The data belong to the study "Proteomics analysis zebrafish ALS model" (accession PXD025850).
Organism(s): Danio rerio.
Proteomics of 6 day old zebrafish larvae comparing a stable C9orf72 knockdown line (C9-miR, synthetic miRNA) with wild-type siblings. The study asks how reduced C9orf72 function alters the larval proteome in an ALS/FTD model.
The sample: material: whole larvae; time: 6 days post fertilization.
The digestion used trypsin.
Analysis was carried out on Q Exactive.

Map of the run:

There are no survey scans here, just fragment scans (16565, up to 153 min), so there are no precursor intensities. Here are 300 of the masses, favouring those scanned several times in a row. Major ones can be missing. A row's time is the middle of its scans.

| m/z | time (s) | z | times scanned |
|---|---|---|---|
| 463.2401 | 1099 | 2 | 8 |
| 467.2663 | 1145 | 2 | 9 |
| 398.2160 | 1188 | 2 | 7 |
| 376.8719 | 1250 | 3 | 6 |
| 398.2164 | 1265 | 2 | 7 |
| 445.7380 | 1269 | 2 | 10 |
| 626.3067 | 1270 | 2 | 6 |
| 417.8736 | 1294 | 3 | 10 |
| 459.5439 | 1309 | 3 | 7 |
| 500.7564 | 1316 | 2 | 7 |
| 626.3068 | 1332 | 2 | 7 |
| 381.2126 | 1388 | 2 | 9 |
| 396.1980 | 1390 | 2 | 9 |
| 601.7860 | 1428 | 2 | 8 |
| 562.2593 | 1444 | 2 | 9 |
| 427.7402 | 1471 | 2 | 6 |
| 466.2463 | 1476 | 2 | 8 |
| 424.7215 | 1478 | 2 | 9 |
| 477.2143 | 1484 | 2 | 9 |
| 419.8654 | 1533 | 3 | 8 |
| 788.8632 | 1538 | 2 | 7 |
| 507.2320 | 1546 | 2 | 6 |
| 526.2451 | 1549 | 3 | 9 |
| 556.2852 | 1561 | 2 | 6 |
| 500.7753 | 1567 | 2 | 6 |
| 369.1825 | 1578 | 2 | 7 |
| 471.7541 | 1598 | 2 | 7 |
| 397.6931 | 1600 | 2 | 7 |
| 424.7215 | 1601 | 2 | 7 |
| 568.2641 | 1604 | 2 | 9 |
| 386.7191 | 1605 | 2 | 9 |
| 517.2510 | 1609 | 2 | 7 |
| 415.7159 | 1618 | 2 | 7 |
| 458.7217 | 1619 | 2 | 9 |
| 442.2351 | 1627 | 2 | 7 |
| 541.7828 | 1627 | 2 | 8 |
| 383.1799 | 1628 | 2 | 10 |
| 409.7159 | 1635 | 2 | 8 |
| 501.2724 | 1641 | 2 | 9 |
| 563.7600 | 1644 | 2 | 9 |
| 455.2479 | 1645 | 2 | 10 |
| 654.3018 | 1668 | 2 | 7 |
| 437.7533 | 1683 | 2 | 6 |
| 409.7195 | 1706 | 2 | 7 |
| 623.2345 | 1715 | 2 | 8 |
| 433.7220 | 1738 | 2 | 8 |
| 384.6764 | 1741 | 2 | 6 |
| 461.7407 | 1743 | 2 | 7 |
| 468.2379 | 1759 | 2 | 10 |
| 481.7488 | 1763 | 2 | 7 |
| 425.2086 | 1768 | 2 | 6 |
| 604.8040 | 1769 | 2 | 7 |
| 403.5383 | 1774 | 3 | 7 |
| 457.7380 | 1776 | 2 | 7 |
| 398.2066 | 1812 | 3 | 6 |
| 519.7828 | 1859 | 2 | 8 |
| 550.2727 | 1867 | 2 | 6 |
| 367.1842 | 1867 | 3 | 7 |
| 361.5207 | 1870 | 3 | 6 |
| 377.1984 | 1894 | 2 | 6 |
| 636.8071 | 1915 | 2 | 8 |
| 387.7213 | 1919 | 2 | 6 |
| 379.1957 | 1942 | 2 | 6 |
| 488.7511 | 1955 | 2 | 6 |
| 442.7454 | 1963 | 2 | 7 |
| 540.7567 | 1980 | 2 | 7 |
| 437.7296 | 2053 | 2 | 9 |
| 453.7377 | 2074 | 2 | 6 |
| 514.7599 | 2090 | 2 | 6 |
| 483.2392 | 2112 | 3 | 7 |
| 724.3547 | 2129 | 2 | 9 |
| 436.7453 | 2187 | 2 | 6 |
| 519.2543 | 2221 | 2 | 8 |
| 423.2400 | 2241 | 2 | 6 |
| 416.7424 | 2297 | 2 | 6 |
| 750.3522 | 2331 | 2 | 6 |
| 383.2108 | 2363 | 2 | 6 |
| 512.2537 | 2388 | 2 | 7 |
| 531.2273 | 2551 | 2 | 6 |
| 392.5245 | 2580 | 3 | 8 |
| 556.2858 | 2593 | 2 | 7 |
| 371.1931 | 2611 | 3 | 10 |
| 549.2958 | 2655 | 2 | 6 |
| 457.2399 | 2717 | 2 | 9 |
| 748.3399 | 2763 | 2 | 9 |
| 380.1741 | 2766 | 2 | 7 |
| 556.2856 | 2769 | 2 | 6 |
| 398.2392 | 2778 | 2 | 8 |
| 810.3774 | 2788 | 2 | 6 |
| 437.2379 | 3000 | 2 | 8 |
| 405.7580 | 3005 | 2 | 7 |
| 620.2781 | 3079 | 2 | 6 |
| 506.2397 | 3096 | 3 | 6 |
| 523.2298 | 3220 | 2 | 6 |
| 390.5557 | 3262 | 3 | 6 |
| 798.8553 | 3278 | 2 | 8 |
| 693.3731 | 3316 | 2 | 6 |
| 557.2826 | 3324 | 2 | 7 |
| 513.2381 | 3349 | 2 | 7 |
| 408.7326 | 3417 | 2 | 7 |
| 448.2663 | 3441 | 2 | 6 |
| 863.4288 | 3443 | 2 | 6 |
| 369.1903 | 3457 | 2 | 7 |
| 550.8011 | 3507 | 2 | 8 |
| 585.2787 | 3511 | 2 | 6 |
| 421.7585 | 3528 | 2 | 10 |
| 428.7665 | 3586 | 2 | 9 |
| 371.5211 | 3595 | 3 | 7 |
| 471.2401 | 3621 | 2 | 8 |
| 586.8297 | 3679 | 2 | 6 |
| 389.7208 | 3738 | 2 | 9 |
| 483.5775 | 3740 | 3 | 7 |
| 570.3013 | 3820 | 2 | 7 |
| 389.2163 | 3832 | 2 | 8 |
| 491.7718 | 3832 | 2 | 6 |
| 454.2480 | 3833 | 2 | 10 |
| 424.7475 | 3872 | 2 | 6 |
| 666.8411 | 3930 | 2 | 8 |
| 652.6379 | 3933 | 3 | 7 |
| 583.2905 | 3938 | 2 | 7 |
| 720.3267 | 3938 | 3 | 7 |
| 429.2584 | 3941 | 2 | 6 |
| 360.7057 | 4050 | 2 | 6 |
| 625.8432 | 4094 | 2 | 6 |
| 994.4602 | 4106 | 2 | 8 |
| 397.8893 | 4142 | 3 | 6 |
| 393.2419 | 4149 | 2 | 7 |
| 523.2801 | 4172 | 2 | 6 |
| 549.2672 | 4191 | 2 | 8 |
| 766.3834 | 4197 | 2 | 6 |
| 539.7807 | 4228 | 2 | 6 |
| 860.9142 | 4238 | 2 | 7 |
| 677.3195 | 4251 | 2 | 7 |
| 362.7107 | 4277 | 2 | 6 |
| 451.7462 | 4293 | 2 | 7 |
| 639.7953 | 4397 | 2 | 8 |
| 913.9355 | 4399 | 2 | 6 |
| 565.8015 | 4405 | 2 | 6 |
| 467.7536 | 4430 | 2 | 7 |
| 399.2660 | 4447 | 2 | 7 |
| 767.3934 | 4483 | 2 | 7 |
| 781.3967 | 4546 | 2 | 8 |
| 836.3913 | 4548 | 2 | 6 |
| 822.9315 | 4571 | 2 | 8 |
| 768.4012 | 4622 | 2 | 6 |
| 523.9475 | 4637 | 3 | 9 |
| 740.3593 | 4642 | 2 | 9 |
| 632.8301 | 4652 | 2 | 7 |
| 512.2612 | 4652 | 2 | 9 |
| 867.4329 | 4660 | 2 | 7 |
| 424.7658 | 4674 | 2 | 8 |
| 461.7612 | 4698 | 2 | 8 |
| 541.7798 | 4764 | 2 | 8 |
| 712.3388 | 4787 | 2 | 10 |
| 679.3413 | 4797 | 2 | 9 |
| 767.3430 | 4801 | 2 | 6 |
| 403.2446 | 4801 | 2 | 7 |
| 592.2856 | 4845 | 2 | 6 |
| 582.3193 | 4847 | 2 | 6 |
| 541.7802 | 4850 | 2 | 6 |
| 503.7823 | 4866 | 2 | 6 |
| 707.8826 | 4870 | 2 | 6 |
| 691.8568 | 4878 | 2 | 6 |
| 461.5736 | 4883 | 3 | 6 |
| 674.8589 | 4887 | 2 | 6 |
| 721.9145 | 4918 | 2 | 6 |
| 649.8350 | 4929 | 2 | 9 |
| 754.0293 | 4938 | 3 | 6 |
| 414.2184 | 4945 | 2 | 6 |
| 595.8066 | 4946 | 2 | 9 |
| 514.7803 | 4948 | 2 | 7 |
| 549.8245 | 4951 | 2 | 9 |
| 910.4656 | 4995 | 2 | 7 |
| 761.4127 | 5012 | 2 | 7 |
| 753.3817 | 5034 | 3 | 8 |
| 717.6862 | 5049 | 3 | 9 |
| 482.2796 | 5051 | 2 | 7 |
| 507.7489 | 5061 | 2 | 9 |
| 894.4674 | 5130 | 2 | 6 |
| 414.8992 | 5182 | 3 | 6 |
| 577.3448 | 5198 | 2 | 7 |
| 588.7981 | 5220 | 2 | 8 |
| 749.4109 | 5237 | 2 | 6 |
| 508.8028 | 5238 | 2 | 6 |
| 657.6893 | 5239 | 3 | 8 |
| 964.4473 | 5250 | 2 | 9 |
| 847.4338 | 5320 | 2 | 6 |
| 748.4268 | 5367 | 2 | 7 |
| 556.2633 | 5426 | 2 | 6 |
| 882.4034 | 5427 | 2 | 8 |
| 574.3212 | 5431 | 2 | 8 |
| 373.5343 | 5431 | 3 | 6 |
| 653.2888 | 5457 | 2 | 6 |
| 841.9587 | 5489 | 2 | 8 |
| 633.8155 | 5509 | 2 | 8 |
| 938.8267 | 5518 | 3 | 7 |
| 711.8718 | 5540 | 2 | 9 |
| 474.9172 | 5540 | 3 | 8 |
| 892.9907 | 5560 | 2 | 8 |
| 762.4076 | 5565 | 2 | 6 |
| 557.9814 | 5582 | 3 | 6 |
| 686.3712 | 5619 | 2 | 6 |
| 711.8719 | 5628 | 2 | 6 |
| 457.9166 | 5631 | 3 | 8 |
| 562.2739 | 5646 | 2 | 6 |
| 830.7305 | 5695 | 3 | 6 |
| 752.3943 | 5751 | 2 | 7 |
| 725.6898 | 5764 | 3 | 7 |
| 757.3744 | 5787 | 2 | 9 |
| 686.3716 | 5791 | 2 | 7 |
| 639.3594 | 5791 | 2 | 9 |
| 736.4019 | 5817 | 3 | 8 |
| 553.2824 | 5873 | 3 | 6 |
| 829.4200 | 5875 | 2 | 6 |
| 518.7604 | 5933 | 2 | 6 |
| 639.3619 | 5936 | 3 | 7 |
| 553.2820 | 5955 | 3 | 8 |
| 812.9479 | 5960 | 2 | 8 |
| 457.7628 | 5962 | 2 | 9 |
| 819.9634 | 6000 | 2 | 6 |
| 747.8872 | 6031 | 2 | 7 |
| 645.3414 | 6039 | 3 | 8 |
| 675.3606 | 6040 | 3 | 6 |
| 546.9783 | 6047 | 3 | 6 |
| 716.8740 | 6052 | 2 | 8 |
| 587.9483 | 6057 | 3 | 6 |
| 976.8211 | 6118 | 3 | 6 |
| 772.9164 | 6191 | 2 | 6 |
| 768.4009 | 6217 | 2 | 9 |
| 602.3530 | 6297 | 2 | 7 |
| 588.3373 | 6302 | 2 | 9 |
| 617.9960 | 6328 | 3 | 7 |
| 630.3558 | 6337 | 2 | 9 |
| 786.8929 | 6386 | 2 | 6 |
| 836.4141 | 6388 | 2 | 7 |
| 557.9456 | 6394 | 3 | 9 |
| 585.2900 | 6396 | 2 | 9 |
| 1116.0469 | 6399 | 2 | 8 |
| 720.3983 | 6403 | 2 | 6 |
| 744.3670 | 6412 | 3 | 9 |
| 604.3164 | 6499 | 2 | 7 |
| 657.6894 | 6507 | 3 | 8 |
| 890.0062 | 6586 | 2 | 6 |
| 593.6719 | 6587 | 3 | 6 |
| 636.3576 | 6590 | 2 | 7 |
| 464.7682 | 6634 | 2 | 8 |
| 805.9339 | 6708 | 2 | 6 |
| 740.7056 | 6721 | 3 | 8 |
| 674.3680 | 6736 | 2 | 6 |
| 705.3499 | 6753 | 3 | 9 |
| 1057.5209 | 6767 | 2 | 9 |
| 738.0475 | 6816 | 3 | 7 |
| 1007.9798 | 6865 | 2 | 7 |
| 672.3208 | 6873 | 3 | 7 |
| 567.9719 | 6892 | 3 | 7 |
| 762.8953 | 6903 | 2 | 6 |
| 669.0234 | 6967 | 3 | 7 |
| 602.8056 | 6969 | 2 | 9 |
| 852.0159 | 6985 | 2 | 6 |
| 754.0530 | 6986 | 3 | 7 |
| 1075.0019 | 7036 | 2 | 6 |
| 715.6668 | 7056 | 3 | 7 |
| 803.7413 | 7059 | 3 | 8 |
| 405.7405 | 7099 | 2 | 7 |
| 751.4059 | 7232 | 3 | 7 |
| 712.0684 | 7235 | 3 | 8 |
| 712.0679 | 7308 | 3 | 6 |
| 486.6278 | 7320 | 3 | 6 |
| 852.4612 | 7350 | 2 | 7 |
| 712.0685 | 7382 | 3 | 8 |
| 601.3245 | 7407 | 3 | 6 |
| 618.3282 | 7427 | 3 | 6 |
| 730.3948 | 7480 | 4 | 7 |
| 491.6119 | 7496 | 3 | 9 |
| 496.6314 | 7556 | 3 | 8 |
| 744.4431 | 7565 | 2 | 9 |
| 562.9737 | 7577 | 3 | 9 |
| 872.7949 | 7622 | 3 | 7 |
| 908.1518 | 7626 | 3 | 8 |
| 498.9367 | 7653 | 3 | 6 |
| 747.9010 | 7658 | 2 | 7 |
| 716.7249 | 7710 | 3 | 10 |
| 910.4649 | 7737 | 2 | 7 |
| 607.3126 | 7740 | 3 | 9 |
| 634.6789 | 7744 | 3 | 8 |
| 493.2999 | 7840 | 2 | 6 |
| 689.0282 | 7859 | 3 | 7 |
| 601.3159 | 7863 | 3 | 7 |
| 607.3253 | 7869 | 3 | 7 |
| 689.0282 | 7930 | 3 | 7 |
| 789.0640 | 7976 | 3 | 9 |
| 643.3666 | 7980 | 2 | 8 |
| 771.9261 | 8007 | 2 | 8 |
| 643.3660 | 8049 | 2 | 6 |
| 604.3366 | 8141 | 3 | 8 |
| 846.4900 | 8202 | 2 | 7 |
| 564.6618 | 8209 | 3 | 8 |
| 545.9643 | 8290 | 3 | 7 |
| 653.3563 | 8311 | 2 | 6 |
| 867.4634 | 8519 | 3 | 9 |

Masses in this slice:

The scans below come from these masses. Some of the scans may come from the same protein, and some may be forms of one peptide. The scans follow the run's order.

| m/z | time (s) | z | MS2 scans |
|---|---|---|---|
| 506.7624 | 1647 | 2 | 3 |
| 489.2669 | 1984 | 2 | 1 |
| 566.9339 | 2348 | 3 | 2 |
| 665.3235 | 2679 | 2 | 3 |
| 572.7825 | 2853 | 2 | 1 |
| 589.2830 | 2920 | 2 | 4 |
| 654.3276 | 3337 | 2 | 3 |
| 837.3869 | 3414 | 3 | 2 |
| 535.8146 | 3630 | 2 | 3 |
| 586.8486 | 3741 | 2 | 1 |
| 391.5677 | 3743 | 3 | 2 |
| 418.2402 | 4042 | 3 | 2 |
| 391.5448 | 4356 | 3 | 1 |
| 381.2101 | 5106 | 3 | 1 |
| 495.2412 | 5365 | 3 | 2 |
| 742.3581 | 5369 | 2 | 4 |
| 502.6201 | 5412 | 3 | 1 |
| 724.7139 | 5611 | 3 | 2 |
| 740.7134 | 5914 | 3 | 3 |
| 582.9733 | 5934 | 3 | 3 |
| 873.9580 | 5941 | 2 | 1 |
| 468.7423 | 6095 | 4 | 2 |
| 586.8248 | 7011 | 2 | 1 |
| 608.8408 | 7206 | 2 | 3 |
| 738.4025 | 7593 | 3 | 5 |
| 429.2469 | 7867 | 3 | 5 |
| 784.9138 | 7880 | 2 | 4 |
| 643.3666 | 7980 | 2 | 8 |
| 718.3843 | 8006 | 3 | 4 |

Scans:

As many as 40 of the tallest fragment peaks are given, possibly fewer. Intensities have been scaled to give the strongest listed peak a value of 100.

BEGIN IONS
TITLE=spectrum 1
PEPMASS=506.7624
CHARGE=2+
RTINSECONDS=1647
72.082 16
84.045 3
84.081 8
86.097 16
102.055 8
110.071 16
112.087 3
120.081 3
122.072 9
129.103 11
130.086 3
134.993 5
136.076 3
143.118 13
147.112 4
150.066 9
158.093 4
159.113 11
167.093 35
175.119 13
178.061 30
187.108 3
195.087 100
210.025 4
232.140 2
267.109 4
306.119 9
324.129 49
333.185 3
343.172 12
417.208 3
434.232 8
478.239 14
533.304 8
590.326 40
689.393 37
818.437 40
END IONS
Fragment matches:
175.119  y1
232.140  y2
333.185  y3
434.232  y4
533.304  y5
590.326  y6
689.393  y7
818.437  y8
195.087  b2
324.129  b3
158.093  y1-17
417.208  y4-17
306.119  b3-18
167.093  a2
267.109  internal HE
72.082  imm V
84.045  imm E-18
102.055  imm E
110.071  imm H
112.087  imm R-17
Match: GHEVGVTTGR, probability 0.99
Source protein: Adenylosuccinate synthetase isozyme 1 (adss1, Q6NSN5)

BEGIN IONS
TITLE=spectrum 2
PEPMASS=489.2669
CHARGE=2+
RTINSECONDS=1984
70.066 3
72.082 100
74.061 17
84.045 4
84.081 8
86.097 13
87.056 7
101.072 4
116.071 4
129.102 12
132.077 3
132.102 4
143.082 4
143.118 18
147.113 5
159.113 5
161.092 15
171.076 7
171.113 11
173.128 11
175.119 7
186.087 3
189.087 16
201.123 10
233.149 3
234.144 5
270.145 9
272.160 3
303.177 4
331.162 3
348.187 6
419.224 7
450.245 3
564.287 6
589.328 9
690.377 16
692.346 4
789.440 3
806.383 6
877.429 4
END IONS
Fragment matches:
147.113  y1
234.144  y2
348.187  y3
419.224  y4
589.328  y6
690.377  y7
789.440  y8
189.087  b2
129.102  y1-18
331.162  y3-17
171.076  b2-18
270.145  b3-18
74.061  a1
161.092  a2
143.082  internal AA
173.128  internal VT-28
186.087  internal AN
201.123  internal VT
272.160  internal TVA
72.082  imm V
84.081  imm K-17
87.056  imm N
Match: TSVTVAANSK, probability 0.99
Source protein: Uncharacterized protein isoform X1 (itih3b.2, A0A8M6Z906)
Probably mixed in: VANQNFQR (2+, m/z 488.75): b2 171.113, y1 175.119, y2 303.177, y3 450.245, y4 564.287, y5 692.346, y6 806.383, y7 877.429

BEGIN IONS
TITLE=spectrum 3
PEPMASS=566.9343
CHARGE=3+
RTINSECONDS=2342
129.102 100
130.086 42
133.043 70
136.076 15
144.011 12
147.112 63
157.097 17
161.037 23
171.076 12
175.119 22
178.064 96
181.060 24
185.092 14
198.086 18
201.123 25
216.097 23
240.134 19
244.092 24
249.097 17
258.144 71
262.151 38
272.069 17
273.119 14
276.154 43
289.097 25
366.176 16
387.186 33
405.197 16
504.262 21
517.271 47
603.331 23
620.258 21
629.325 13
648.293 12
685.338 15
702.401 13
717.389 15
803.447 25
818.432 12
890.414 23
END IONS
Fragment matches:
147.112  y1
276.154  y2
405.197  y3
504.262  y4
603.331  y5
702.401  y6
803.447  y7
289.097  b2
129.102  y1-18
130.086  y1-17
258.144  y2-18
387.186  y3-18
272.069  b2-17
133.043  a1
201.123  internal TV
Match: C(cam)QGGNNAGHTVVVEEK, probability 0.99
Source protein: Adenylosuccinate synthetase isozyme 1 (adss1, Q6NSN5)

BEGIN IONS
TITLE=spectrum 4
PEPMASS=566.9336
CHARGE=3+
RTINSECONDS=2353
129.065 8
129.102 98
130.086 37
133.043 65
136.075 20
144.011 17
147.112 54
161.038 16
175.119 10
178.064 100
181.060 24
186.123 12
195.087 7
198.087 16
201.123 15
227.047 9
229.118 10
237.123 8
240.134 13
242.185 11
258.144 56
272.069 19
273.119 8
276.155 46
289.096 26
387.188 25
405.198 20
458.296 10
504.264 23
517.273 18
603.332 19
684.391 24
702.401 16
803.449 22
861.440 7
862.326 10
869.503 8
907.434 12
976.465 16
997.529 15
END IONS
The same precursor as scan 3 and at about the same time. Recurring here: scan 3's b2, y1, y2, y3, y4, y5, y6 and y7.
Fragment matches:
147.112  y1
276.155  y2
405.198  y3
504.264  y4
603.332  y5
702.401  y6
803.449  y7
997.529  y9
289.096  b2
129.102  y1-18
130.086  y1-17
258.144  y2-18
387.188  y3-18
684.391  y6-18
272.069  b2-17
133.043  a1
129.065  internal AG
195.087  internal GH
201.123  internal TV
229.118  internal VE
Match: C(cam)QGGNNAGHTVVVEEK, probability 0.99
Source protein: Adenylosuccinate synthetase isozyme 1 (adss1, Q6NSN5)

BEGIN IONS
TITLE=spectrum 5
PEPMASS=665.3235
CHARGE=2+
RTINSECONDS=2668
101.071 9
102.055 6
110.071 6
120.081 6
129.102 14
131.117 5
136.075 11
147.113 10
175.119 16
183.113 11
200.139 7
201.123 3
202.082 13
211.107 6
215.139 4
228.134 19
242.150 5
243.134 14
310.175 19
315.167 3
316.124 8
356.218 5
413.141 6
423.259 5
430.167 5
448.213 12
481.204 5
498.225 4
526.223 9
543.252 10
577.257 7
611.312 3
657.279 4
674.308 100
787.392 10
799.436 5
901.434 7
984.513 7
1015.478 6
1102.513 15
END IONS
Fragment matches:
175.119  y1
448.213  y4
577.257  y5
674.308  y6
787.392  y7
901.434  y8
1015.478  y9
1102.513  y10
228.134  b2
315.167  b3
543.252  b5
657.279  y6-17
211.107  b2-17
526.223  b5-17
200.139  a2
202.082  internal NS
316.124  internal NSN
430.167  internal NSNN
102.055  imm E
Match: INSNNIPEGSER, probability 0.99
Source protein: Sodium/potassium-transporting ATPase subunit beta (atp1b2b, Q90Z34)

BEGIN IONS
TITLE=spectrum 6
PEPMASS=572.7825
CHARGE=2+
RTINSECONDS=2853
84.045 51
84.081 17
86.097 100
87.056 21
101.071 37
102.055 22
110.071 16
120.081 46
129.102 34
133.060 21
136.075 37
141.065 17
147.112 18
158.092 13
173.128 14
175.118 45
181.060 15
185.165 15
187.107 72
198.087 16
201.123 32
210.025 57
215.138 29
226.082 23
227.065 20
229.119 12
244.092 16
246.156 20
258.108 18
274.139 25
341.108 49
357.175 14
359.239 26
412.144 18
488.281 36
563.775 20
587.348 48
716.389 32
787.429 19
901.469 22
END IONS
Fragment matches:
175.118  y1
246.156  y2
359.239  y3
488.281  y4
587.348  y5
716.389  y6
787.429  y7
901.469  y8
244.092  b2
158.092  y1-17
226.082  b2-18
227.065  b2-17
341.108  b3-17
412.144  b4-17
101.071  a1
563.775  precursor-18(2+)
201.123  internal EV-28
229.119  internal EV
84.045  imm E-18
86.097  imm L/I
87.056  imm N
102.055  imm E
Match: QDNAEVEIAR, probability 0.99
Source protein: cAMP-dependent protein kinase type II-alpha regulatory subunit (prkar2aa, A9C3T0)

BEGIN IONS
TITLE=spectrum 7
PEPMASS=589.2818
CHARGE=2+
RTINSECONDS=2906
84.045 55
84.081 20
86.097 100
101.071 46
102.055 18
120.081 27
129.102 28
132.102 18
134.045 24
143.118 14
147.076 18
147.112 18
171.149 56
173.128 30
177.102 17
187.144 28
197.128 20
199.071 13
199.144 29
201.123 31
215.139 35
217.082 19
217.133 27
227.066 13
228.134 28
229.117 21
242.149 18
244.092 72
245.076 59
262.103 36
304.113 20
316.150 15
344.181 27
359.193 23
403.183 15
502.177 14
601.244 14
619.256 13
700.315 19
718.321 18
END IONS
Fragment matches:
134.045  y1
262.103  y2
199.144  b2
718.321  b7
244.092  y2-18
245.076  y2-17
700.315  b7-18
171.149  a2
304.113  internal SES
316.150  internal VSE
403.183  internal VSES
84.045  imm E-18
101.071  imm Q
102.055  imm E
Match: VVSESSEVVQD, probability 0.90
Source protein: Keratin, type II cytoskeletal 8 (krt8, Q6NWF6) (or a close relative)

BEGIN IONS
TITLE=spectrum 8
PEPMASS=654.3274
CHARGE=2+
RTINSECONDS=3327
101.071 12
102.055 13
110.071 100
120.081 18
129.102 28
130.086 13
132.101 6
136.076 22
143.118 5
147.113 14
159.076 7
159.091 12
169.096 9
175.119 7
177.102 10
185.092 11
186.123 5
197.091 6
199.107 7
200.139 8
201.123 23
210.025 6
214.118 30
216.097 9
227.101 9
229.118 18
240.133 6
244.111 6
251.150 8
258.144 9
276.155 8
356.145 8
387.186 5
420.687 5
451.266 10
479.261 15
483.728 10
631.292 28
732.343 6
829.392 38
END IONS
Fragment matches:
147.113  y1
276.155  y2
631.292  y5
732.343  y6
829.392  y7
483.728  y8(2+)
229.118  b2
479.261  b4
129.102  y1-18
130.086  y1-17
258.144  y2-18
387.186  y3-18
201.123  a2
451.266  a4
199.107  internal PT
227.101  internal PE
251.150  internal LH
356.145  internal PEE
102.055  imm E
110.071  imm H
Match: DLLHPTPEEEK, probability 0.99
Source protein: 40S ribosomal protein S27 (rps27.2, Q6PBT1)

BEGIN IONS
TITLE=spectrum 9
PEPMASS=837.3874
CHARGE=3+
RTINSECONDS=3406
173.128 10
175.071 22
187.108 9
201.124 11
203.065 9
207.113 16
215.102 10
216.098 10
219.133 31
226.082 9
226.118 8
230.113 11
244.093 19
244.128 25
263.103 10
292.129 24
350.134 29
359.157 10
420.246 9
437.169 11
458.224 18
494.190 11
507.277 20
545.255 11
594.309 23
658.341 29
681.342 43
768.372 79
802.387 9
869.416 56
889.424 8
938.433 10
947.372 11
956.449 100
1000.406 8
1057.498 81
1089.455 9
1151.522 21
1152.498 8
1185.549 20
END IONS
Fragment matches:
420.246  y4
507.277  y5
594.309  y6
681.342  y7
768.372  y8
869.416  y9
956.449  y10
1057.498  y11
1185.549  y12
215.102  b2
458.224  b4
545.255  b5
658.341  b6
802.387  b8
889.424  b9
1151.522  b11
1089.455  b22(2+)
938.433  y10-18
187.108  a2
173.128  internal SI-28
175.071  internal SS
201.124  internal SI
203.065  internal DS
216.098  internal SQ
230.113  internal QT
244.128  internal DK
263.103  internal FD
350.134  internal SFD
359.157  internal DKD
437.169  internal SSFD
Match: VDKDSIGSSFDSSQTSTSSSSSSVK, probability 0.99
Source protein: mRNA cap guanine-N(7) methyltransferase (rnmt, Q1MTD3)

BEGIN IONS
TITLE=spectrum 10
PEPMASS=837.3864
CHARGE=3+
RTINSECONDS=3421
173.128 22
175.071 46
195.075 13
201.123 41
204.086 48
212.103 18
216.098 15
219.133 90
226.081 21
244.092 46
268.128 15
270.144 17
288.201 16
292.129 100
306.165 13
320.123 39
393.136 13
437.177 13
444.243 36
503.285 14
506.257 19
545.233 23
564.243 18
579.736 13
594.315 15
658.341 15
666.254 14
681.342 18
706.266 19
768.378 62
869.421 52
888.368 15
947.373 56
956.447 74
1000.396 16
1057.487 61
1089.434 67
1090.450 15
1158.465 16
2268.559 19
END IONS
The same precursor as scan 9 and at about the same time. Recurring here: that scan's b6, y6, y7, y8, y9, y10 and y11.
Fragment matches:
594.315  y6
681.342  y7
768.378  y8
869.421  y9
956.447  y10
1057.487  y11
658.341  b6
444.243  internal KDSI
Match: VDKDSIGSSFDSSQTSTSSSSSSVK, probability 0.90
Source protein: mRNA cap guanine-N(7) methyltransferase (rnmt, Q1MTD3)

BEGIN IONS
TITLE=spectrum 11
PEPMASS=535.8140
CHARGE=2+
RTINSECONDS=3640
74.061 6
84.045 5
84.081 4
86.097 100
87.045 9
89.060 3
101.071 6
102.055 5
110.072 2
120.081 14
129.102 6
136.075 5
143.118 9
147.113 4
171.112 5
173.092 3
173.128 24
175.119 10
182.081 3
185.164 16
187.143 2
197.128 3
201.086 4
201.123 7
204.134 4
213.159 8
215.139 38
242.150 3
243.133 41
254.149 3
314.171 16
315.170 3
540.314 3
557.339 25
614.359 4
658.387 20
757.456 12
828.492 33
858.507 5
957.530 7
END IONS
Fragment matches:
175.119  y1
557.339  y5
658.387  y6
757.456  y7
828.492  y8
957.530  y9
243.133  b2
314.171  b3
540.314  y5-17
215.139  a2
143.118  internal AV-28
171.112  internal AV
173.092  internal EA-28
173.128  internal VT-28
201.086  internal EA
201.123  internal VT
74.061  imm T
84.045  imm E-18
86.097  imm L/I
102.055  imm E
Match: IEAVTPSVVR, probability 0.99
Source protein: Mitochondrial-processing peptidase subunit beta (uqcrc1, Q6PBH6)

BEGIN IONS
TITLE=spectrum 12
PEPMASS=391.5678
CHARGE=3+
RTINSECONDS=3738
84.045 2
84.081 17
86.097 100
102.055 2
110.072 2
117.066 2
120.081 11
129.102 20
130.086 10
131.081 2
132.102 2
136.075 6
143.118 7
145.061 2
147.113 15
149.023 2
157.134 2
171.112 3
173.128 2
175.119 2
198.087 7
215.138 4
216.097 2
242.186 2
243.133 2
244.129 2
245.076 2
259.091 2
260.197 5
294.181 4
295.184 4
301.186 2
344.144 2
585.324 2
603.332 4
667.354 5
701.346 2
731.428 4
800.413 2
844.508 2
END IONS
Fragment matches:
147.113  y1
260.197  y2
603.332  y5
731.428  y6
844.508  y7
171.112  b2
129.102  y1-18
130.086  y1-17
242.186  y2-18
585.324  y5-18
143.118  a2
117.066  internal GS-28
145.061  internal GS
198.087  internal GSA-18
216.097  internal GSA
244.129  internal KD
245.076  internal DE
344.144  internal DEV
84.045  imm E-18
84.081  imm K-17
86.097  imm L/I
102.055  imm E
Match: LGSALKDEVLK, probability 0.99
Source protein: Small ribosomal subunit protein uS5 (rps2, Q6NWC3)

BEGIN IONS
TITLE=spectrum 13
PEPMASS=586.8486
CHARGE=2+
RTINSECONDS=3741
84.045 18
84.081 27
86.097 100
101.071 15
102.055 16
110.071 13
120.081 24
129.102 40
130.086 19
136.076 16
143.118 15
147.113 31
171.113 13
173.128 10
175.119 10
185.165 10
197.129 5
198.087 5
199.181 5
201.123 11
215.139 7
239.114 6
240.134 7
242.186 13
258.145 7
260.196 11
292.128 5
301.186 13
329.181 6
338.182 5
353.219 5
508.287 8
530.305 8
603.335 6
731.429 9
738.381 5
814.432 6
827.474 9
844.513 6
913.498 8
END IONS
Same neutral mass as scan 12, at another charge and at about the same time. The peaks in common include scan 12's b2, y1, y2, y5, y6 and y7.
Fragment matches:
147.113  y1
260.196  y2
603.335  y5
731.429  y6
844.513  y7
530.305  y10(2+)
171.113  b2
258.145  b3
329.181  b4
814.432  b8
913.498  b9
129.102  y1-18
130.086  y1-17
242.186  y2-18
240.134  b3-18
143.118  a2
301.186  a4
84.045  imm E-18
84.081  imm K-17
86.097  imm L/I
102.055  imm E
Match: LGSALKDEVLK, probability 0.99
Source protein: Small ribosomal subunit protein uS5 (rps2, Q6NWC3)

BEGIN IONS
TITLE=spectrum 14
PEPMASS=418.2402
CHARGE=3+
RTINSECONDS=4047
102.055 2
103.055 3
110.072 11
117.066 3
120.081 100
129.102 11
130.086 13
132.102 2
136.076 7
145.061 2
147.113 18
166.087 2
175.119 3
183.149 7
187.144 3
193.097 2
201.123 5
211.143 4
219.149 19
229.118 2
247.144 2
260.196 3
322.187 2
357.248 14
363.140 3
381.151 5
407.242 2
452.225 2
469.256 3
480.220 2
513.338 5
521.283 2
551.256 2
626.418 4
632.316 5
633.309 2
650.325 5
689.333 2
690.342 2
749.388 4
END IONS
Fragment matches:
147.113  y1
260.196  y2
357.248  y3
513.338  y5
626.418  y6
247.144  b2
129.102  y1-18
130.086  y1-17
219.149  a2
183.149  internal PI-28
201.123  internal VE-28
211.143  internal PI
229.118  internal VE
363.140  internal ENH-18
381.151  internal ENH
407.242  internal HIGV
480.220  internal VENH
102.055  imm E
110.072  imm H
120.081  imm F
Match: FVENHIGVPIK, probability 0.99
Source protein: Adenylosuccinate synthetase isozyme 1 (adss1, Q6NSN5)

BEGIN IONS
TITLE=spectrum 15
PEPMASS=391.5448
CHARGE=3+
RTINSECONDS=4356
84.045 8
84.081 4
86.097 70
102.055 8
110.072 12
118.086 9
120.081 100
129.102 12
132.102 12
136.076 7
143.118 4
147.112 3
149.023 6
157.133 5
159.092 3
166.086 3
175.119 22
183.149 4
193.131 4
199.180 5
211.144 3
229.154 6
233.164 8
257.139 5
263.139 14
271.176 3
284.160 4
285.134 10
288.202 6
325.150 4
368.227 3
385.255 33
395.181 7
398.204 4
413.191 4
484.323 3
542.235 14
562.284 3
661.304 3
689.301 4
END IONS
Fragment matches:
175.119  y1
288.202  y2
385.255  y3
193.131  y3(2+)
484.323  y4
285.134  b2
413.191  b3
542.235  b4
689.301  b5
271.176  y2-17
368.227  y3-17
395.181  b3-18
257.139  a2
661.304  a5
183.149  internal PL-28
211.144  internal PL
84.045  imm E-18
86.097  imm L/I
102.055  imm E
110.072  imm H
120.081  imm F
Match: HFQEFVPLR, probability 0.99
Source protein: a variant or close relative of H(+)-transporting two-sector ATPase (atp6v1ab, E7FCD8)

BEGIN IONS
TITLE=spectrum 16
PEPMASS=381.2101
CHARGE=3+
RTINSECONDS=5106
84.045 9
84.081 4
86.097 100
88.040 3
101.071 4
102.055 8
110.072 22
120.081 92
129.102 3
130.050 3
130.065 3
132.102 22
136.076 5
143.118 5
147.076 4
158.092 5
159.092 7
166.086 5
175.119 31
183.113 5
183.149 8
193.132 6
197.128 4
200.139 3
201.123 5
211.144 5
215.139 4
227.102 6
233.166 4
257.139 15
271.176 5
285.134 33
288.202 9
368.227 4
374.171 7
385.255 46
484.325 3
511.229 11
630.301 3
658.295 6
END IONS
Fragment matches:
175.119  y1
288.202  y2
385.255  y3
193.132  y3(2+)
484.325  y4
285.134  b2
511.229  b4
658.295  b5
158.092  y1-17
271.176  y2-17
368.227  y3-17
257.139  a2
630.301  a5
183.149  internal PL-28
197.128  internal VP
211.144  internal PL
227.102  internal PE
374.171  internal FPE
84.045  imm E-18
86.097  imm L/I
102.055  imm E
110.072  imm H
120.081  imm F
Match: HFPEFVPLR, probability 0.99
Source protein: H(+)-transporting two-sector ATPase (atp6v1ab, E7FCD8)

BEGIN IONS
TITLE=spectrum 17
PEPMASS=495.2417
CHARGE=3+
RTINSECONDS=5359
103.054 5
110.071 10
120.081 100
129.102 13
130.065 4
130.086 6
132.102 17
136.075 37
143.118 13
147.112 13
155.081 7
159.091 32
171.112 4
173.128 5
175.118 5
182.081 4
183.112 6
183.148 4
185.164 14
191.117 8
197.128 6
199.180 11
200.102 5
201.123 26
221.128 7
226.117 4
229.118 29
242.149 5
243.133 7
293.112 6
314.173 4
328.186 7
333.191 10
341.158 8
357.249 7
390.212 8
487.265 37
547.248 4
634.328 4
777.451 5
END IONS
Fragment matches:
147.112  y1
333.191  y2
390.212  y3
487.265  y4
634.328  y5
229.118  b2
328.186  b3
129.102  y1-18
130.086  y1-17
201.123  a2
155.081  internal PG
293.112  internal EY
341.158  internal PGW
120.081  imm F
136.075  imm Y
159.091  imm W
Match: VEVEYETFPGWK, probability 0.99
Source protein: Adenylosuccinate synthetase isozyme 1 (adss1, Q6NSN5)

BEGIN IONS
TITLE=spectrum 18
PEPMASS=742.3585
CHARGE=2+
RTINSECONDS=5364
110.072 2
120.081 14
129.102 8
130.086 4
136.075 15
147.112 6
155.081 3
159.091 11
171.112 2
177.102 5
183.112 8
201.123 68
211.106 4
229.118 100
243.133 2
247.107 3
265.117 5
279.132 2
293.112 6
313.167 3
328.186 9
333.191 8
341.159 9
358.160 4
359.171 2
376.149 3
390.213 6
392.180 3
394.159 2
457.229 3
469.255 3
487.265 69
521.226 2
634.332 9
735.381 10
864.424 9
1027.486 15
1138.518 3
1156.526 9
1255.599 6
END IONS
The same neutral mass as scan 17, in a different charge state and at about the same time. The peaks in common include that scan's b2, b3, y1, y2, y3, y4 and y5.
Fragment matches:
147.112  y1
333.191  y2
390.213  y3
487.265  y4
634.332  y5
735.381  y6
864.424  y7
1027.486  y8
1156.526  y9
1255.599  y10
229.118  b2
328.186  b3
457.229  b4
129.102  y1-18
130.086  y1-17
469.255  y4-18
1138.518  y9-18
211.106  b2-18
201.123  a2
155.081  internal PG
265.117  internal EY-28
293.112  internal EY
341.159  internal PGW
358.160  internal EVE
376.149  internal YET-18
392.180  internal VEY
394.159  internal YET
521.226  internal EVEY
120.081  imm F
136.075  imm Y
159.091  imm W
Match: VEVEYETFPGWK, probability 0.99
Source protein: Adenylosuccinate synthetase isozyme 1 (adss1, Q6NSN5)

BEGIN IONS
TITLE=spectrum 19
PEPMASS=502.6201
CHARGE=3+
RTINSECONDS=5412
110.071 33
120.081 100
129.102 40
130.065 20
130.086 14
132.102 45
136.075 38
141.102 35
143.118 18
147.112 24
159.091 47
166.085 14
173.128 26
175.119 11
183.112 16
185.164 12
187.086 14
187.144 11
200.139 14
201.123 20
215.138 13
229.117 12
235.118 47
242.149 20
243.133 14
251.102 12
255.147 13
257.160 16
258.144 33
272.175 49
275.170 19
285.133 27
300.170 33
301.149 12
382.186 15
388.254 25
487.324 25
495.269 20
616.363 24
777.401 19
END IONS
Fragment matches:
147.112  y1
275.170  y2
388.254  y3
487.324  y4
616.363  y5
495.269  b4
777.401  b7
129.102  y1-18
130.086  y1-17
257.160  y2-18
258.144  y2-17
300.170  y5-17(2+)
382.186  internal PHF
110.071  imm H
120.081  imm F
Match: IPHFPANLEVLQK, probability 0.99
Source protein: Adenylosuccinate synthetase isozyme 1 (adss1, Q6NSN5)

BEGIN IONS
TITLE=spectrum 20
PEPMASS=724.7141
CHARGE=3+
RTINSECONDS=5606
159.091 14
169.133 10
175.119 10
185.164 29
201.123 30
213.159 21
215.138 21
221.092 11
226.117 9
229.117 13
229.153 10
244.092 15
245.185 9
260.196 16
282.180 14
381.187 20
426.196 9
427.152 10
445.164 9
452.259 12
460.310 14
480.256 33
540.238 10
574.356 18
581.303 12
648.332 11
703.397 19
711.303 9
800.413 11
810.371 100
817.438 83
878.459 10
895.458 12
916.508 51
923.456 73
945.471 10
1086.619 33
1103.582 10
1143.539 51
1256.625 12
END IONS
Fragment matches:
260.196  y2
460.310  y4
574.356  y5
703.397  y6
817.438  y7
916.508  y8
1086.619  y10
381.187  b4
480.256  b5
581.303  b6
810.371  b9
923.456  b10
1143.539  b12
1256.625  b13
800.413  y7-17
226.117  b3-18
452.259  a5
895.458  a10
185.164  internal LV-28
201.123  internal VT
213.159  internal LV
221.092  internal YG
229.117  internal DI
244.092  internal NE
445.164  internal NENS
Match: VGSHVTGGDIYGLVNENSLIK, probability 0.99
Source protein: a variant or close relative of H(+)-transporting two-sector ATPase (atp6v1ab, E7FCD8)

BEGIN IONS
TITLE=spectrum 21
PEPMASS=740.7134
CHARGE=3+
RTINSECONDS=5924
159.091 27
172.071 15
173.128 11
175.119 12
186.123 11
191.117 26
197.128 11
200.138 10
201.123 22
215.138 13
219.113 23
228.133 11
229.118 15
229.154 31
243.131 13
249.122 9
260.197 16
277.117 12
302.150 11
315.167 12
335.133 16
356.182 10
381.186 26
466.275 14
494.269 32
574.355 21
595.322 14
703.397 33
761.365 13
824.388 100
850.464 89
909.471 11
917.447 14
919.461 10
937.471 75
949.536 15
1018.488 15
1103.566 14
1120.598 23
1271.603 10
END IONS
Fragment matches:
260.197  y2
574.355  y5
703.397  y6
850.464  y7
949.536  y8
1120.598  y10
381.186  b4
494.269  b5
595.322  b6
824.388  b9
937.471  b10
1271.603  b13
1103.566  y10-17
919.461  b10-18
466.275  a5
909.471  a10
172.071  internal GN
173.128  internal SL-28
197.128  internal IT-18
201.123  internal SL
215.138  internal IT
229.118  internal DI
249.122  internal FE-28
277.117  internal FE
315.167  internal NSL
335.133  internal YGN
Match: VGSHITGGDIYGNVFENSLIK, probability 0.99
Source protein: H(+)-transporting two-sector ATPase (atp6v1ab, E7FCD8)

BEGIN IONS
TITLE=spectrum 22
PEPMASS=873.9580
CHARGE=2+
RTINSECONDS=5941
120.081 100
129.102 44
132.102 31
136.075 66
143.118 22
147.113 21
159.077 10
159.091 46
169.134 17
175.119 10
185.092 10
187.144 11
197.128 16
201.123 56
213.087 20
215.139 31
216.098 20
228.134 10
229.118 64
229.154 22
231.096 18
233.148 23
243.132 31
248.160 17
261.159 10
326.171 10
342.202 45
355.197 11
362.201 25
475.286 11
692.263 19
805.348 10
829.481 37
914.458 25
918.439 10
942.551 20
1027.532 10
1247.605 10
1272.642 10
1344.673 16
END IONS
Fragment matches:
147.113  y1
248.160  y2
362.201  y3
475.286  y4
829.481  y8
942.551  y9
692.263  b5
805.348  b6
918.439  b7
1272.642  b11
129.102  y1-18
355.197  internal LPSG
120.081  imm F
136.075  imm Y
Match: EYDFHLLPSGIINTK, probability 0.99
Source protein: Adenylosuccinate synthetase isozyme 1 (adss1, Q6NSN5)

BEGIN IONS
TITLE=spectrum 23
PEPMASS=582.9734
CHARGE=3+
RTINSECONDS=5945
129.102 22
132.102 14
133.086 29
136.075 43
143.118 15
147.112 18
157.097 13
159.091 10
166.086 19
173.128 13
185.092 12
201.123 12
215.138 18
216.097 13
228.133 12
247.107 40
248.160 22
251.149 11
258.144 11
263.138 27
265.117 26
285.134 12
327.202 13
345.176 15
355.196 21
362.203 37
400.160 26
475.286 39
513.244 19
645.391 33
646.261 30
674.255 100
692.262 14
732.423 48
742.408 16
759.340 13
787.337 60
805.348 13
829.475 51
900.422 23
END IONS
The same neutral mass as scan 22, in a different charge state and at about the same time. The peaks in common include scan 22's b5, b6, y1, y2, y3, y4 and y8.
Fragment matches:
147.112  y1
248.160  y2
362.203  y3
475.286  y4
645.391  y6
732.423  y7
829.475  y8
692.262  b5
805.348  b6
129.102  y1-18
345.176  y3-17
674.255  b5-18
787.337  b6-18
900.422  b7-18
265.117  a2
157.097  internal PS-28
185.092  internal PS
216.097  internal NT
228.133  internal IN
251.149  internal HL
258.144  internal SGI
285.134  internal FH
355.196  internal LPSG
400.160  internal DFH
513.244  internal DFHL
136.075  imm Y
Match: EYDFHLLPSGIINTK, probability 0.99
Source protein: Adenylosuccinate synthetase isozyme 1 (adss1, Q6NSN5)

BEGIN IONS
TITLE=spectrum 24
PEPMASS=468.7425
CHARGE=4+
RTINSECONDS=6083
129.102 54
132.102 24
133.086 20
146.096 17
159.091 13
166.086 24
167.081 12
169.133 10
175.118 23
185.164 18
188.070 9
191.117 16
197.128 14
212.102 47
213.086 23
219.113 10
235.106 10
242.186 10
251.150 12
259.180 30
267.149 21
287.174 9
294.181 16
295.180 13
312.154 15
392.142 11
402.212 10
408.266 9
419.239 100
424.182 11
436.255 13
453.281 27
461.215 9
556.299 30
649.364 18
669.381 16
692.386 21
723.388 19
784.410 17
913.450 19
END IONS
Fragment matches:
175.118  y1
419.239  y3
556.299  y4
669.381  y5
784.410  y6
913.450  y7
242.186  b2
453.281  b4
402.212  y3-17
436.255  b4-17
392.142  internal FED
424.182  internal FFE
Match: KIPNPDFFEDLHPFR, probability 0.99
Source protein: Calnexin (canx, F1QKS4)

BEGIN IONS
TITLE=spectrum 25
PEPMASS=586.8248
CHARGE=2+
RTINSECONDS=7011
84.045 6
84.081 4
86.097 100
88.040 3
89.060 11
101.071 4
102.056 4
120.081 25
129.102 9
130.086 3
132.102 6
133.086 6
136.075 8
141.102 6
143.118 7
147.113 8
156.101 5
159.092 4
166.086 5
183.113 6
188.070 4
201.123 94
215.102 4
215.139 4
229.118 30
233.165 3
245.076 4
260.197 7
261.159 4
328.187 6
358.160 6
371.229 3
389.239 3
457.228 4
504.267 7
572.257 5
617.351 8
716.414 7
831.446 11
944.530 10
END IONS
Fragment matches:
147.113  y1
260.197  y2
389.239  y3
504.267  y4
617.351  y5
716.414  y6
831.446  y7
944.530  y8
229.118  b2
457.228  b4
129.102  y1-18
130.086  y1-17
371.229  y3-18
88.040  a1
201.123  a2
215.102  internal DV
245.076  internal DE
328.187  internal LDV
358.160  internal LDE
84.045  imm E-18
84.081  imm K-17
86.097  imm L/I
102.056  imm E
Match: DILDVLDEIK, probability 0.99
Source protein: Adenylosuccinate synthetase isozyme 1 (adss1, Q6NSN5)

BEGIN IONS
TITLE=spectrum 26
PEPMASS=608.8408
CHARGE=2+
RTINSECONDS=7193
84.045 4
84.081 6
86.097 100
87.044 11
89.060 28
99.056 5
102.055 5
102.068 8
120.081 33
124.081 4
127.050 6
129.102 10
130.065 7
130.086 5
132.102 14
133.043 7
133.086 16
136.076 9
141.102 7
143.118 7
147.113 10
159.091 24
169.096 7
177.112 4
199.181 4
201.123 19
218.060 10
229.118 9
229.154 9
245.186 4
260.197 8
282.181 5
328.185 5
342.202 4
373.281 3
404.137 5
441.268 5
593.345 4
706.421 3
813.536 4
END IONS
Fragment matches:
147.113  y1
260.197  y2
373.281  y3
813.536  y7
218.060  b2
404.137  b3
129.102  y1-18
130.086  y1-17
133.043  a1
201.123  internal LD-28
229.118  internal LD
328.185  internal DLV
342.202  internal LDL
441.268  internal LDLV
84.081  imm K-17
86.097  imm L/I
159.091  imm W
Match: C(cam)GWLDLVILK, probability 0.55 / C(cam)GWLDLVLIK, probability 0.45
I/L variants: identical fragment masses.
Source protein: Adenylosuccinate synthetase isozyme 1 (adss1, Q6NSN5) (or a close relative)

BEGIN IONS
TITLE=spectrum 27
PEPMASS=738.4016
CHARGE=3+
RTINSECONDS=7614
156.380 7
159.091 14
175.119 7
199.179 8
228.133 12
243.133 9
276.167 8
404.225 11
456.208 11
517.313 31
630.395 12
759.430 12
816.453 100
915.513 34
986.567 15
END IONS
Fragment matches:
175.119  y1
276.167  y2
404.225  y3
517.313  y4
630.395  y5
759.430  y6
816.453  y7
915.513  y8
986.567  y9
228.133  internal LN
243.133  internal EL
456.208  internal PTEQ
Match: VGIGAFPTEQLNAVGELLQTR, probability 0.90
Source protein: Adenylosuccinate synthetase isozyme 1 (adss1, Q6NSN5)

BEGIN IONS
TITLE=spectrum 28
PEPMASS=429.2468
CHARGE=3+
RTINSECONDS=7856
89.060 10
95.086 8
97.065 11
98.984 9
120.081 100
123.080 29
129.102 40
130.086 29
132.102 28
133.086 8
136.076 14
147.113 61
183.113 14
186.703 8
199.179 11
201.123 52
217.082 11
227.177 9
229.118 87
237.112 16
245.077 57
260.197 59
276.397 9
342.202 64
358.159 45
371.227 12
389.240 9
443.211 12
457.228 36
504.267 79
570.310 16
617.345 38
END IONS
Compared with scan 25, the neutral mass is about 113.08 Da heavier. Shared peaks include scan 25's y1, y2, y3, y4 and y5. Shifted by that mass: scan 25's b2 to 342.202 (b3 here), b4 to 570.310 (b5 here).
Fragment matches:
147.113  y1
260.197  y2
389.240  y3
504.267  y4
617.345  y5
229.118  b2
342.202  b3
570.310  b5
129.102  y1-18
130.086  y1-17
371.227  y3-18
201.123  a2
199.179  internal IL-28
217.082  internal DE-28
227.177  internal IL
245.077  internal DE
358.159  internal LDE
443.211  internal DVLD
457.228  internal DILD
Match: LDILDVLDEIK, probability 0.99
Source protein: Adenylosuccinate synthetase isozyme 1 (adss1, Q6NSN5)

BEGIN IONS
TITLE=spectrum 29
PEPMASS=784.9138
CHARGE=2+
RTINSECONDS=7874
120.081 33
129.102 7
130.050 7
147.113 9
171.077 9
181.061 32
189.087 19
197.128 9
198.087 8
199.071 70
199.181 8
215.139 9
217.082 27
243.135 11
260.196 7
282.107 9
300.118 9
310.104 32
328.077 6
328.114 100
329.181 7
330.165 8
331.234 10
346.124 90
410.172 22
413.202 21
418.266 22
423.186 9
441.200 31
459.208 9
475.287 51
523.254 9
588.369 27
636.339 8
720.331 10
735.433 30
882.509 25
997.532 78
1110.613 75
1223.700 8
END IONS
Fragment matches:
147.113  y1
260.196  y2
331.234  y3
418.266  y4
475.287  y5
588.369  y6
735.433  y7
882.509  y8
997.532  y9
1110.613  y10
1223.700  y11
217.082  b2
346.124  b3
459.208  b4
129.102  y1-18
199.071  b2-18
328.114  b3-18
441.200  b4-18
189.087  a2
215.139  internal EI-28
243.135  internal EI
329.181  internal LGSA
330.165  internal SEI
410.172  internal DFF
523.254  internal IDFF
120.081  imm F
Match: ESEIIDFFLGSALK, probability 0.99
Source protein: Small ribosomal subunit protein uS5 (rps2, Q6NWC3)

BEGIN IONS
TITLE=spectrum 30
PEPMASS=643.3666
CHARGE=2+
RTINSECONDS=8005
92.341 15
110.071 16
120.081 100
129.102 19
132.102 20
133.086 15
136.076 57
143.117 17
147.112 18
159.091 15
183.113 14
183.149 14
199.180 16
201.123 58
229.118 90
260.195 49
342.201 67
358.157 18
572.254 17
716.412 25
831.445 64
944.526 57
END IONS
Same neutral mass as scan 28, in a different charge state, but 2 min later. The peaks in common include that scan's b2, b3, y1 and y2.
Fragment matches:
147.112  y1
260.195  y2
716.412  y6
831.445  y7
944.526  y8
229.118  b2
342.201  b3
129.102  y1-18
201.123  a2
358.157  internal LDE
Match: LDILDVLDEIK, probability 0.99
Source protein: Adenylosuccinate synthetase isozyme 1 (adss1, Q6NSN5)

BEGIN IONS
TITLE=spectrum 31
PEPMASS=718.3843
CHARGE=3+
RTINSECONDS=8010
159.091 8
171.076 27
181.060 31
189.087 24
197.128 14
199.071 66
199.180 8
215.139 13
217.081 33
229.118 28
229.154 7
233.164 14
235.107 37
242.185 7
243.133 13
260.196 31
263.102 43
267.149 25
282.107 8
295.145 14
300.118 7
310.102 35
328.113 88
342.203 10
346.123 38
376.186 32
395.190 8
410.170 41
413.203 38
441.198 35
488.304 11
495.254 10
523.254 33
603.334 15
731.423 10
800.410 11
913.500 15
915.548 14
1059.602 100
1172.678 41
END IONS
Against scan 29, this peptide measures about 584.32 Da heavier. The peaks in common include scan 29's b2, b3 and y2. Shifted by that mass: scan 29's y1 to 731.423 (y6 here), y3 to 915.548 (y8 here), y5 to 1059.602 (y10 here), y6 to 1172.678 (y11 here).
Fragment matches:
260.196  y2
488.304  y4
603.334  y5
731.423  y6
915.548  y8
1059.602  y10
1172.678  y11
217.081  b2
346.123  b3
242.185  y2-18
199.071  b2-18
328.113  b3-18
441.198  b4-18
189.087  a2
215.139  internal EI-28
229.118  internal ID
235.107  internal DF-28
243.133  internal EI
263.102  internal DF
267.149  internal FF-28
295.145  internal FF
342.203  internal IID
376.186  internal IDF
410.170  internal DFF
523.254  internal IDFF
Match: ESEIIDFFLGSALKDEVLK, probability 0.99
Source protein: Small ribosomal subunit protein uS5 (rps2, Q6NWC3)

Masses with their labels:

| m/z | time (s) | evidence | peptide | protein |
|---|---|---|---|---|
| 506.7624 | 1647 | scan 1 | GHEVGVTTGR | adss1 |
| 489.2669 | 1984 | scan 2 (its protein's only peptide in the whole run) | TSVTVAANSK | itih3b.2 (rests on one peptide) |
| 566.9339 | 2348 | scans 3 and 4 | C(cam)QGGNNAGHTVVVEEK | adss1 |
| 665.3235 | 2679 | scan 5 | INSNNIPEGSER | atp1b2b |
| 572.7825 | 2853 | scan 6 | QDNAEVEIAR | prkar2aa |
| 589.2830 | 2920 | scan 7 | VVSESSEVVQD | krt8 (or a close relative) |
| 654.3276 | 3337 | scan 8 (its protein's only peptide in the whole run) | DLLHPTPEEEK | rps27.2 (rests on one peptide) |
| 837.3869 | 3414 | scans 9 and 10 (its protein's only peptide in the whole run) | VDKDSIGSSFDSSQTSTSSSSSSVK | rnmt (rests on one peptide) |
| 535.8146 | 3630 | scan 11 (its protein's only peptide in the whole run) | IEAVTPSVVR | uqcrc1 (rests on one peptide) |
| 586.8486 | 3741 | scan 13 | LGSALKDEVLK | rps2 |
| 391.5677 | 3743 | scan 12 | LGSALKDEVLK | rps2 |
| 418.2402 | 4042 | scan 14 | FVENHIGVPIK | adss1 |
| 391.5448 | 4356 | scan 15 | HFQEFVPLR | a variant or close relative of atp6v1ab |
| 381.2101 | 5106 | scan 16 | HFPEFVPLR | atp6v1ab |
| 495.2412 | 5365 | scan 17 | VEVEYETFPGWK | adss1 |
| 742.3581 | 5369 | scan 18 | VEVEYETFPGWK | adss1 |
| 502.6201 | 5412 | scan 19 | IPHFPANLEVLQK | adss1 |
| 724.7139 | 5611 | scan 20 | VGSHVTGGDIYGLVNENSLIK | a variant or close relative of atp6v1ab |
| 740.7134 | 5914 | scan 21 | VGSHITGGDIYGNVFENSLIK | atp6v1ab |
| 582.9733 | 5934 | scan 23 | EYDFHLLPSGIINTK | adss1 |
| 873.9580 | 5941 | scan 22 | EYDFHLLPSGIINTK | adss1 |
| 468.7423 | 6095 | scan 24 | KIPNPDFFEDLHPFR | canx |
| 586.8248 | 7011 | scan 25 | DILDVLDEIK | adss1 |
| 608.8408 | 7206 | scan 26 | C(cam)GWLDLVILK (I or L uncertain) | adss1 (or a close relative) |
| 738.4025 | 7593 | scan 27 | VGIGAFPTEQLNAVGELLQTR | adss1 |
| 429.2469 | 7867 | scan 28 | LDILDVLDEIK | adss1 |
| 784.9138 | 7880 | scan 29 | ESEIIDFFLGSALK | rps2 |
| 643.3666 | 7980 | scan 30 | LDILDVLDEIK | adss1 |
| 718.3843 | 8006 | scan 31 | ESEIIDFFLGSALKDEVLK | rps2 |

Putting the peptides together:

- Scans 1, 3, 4, 14, 17, 18, 19, 22, 23, 25, 26, 27, 28 and 30: 10 peptides of Adenylosuccinate synthetase isozyme 1 (adss1, Q6NSN5). These scans cover residues 62-92, 304-334, 338-347, 363-373, 385-409 and 431-441 of its 456 residues. 1 of the peptides could also come from a close relative.
- Scans 12, 13, 29 and 31: 3 peptides of Small ribosomal subunit protein uS5 (rps2, Q6NWC3). These scans cover residues 76-94 of its 280 residues.
- Scans 15, 16, 20 and 21: 4 peptides of H(+)-transporting two-sector ATPase (atp6v1ab, E7FCD8) or of its close relatives.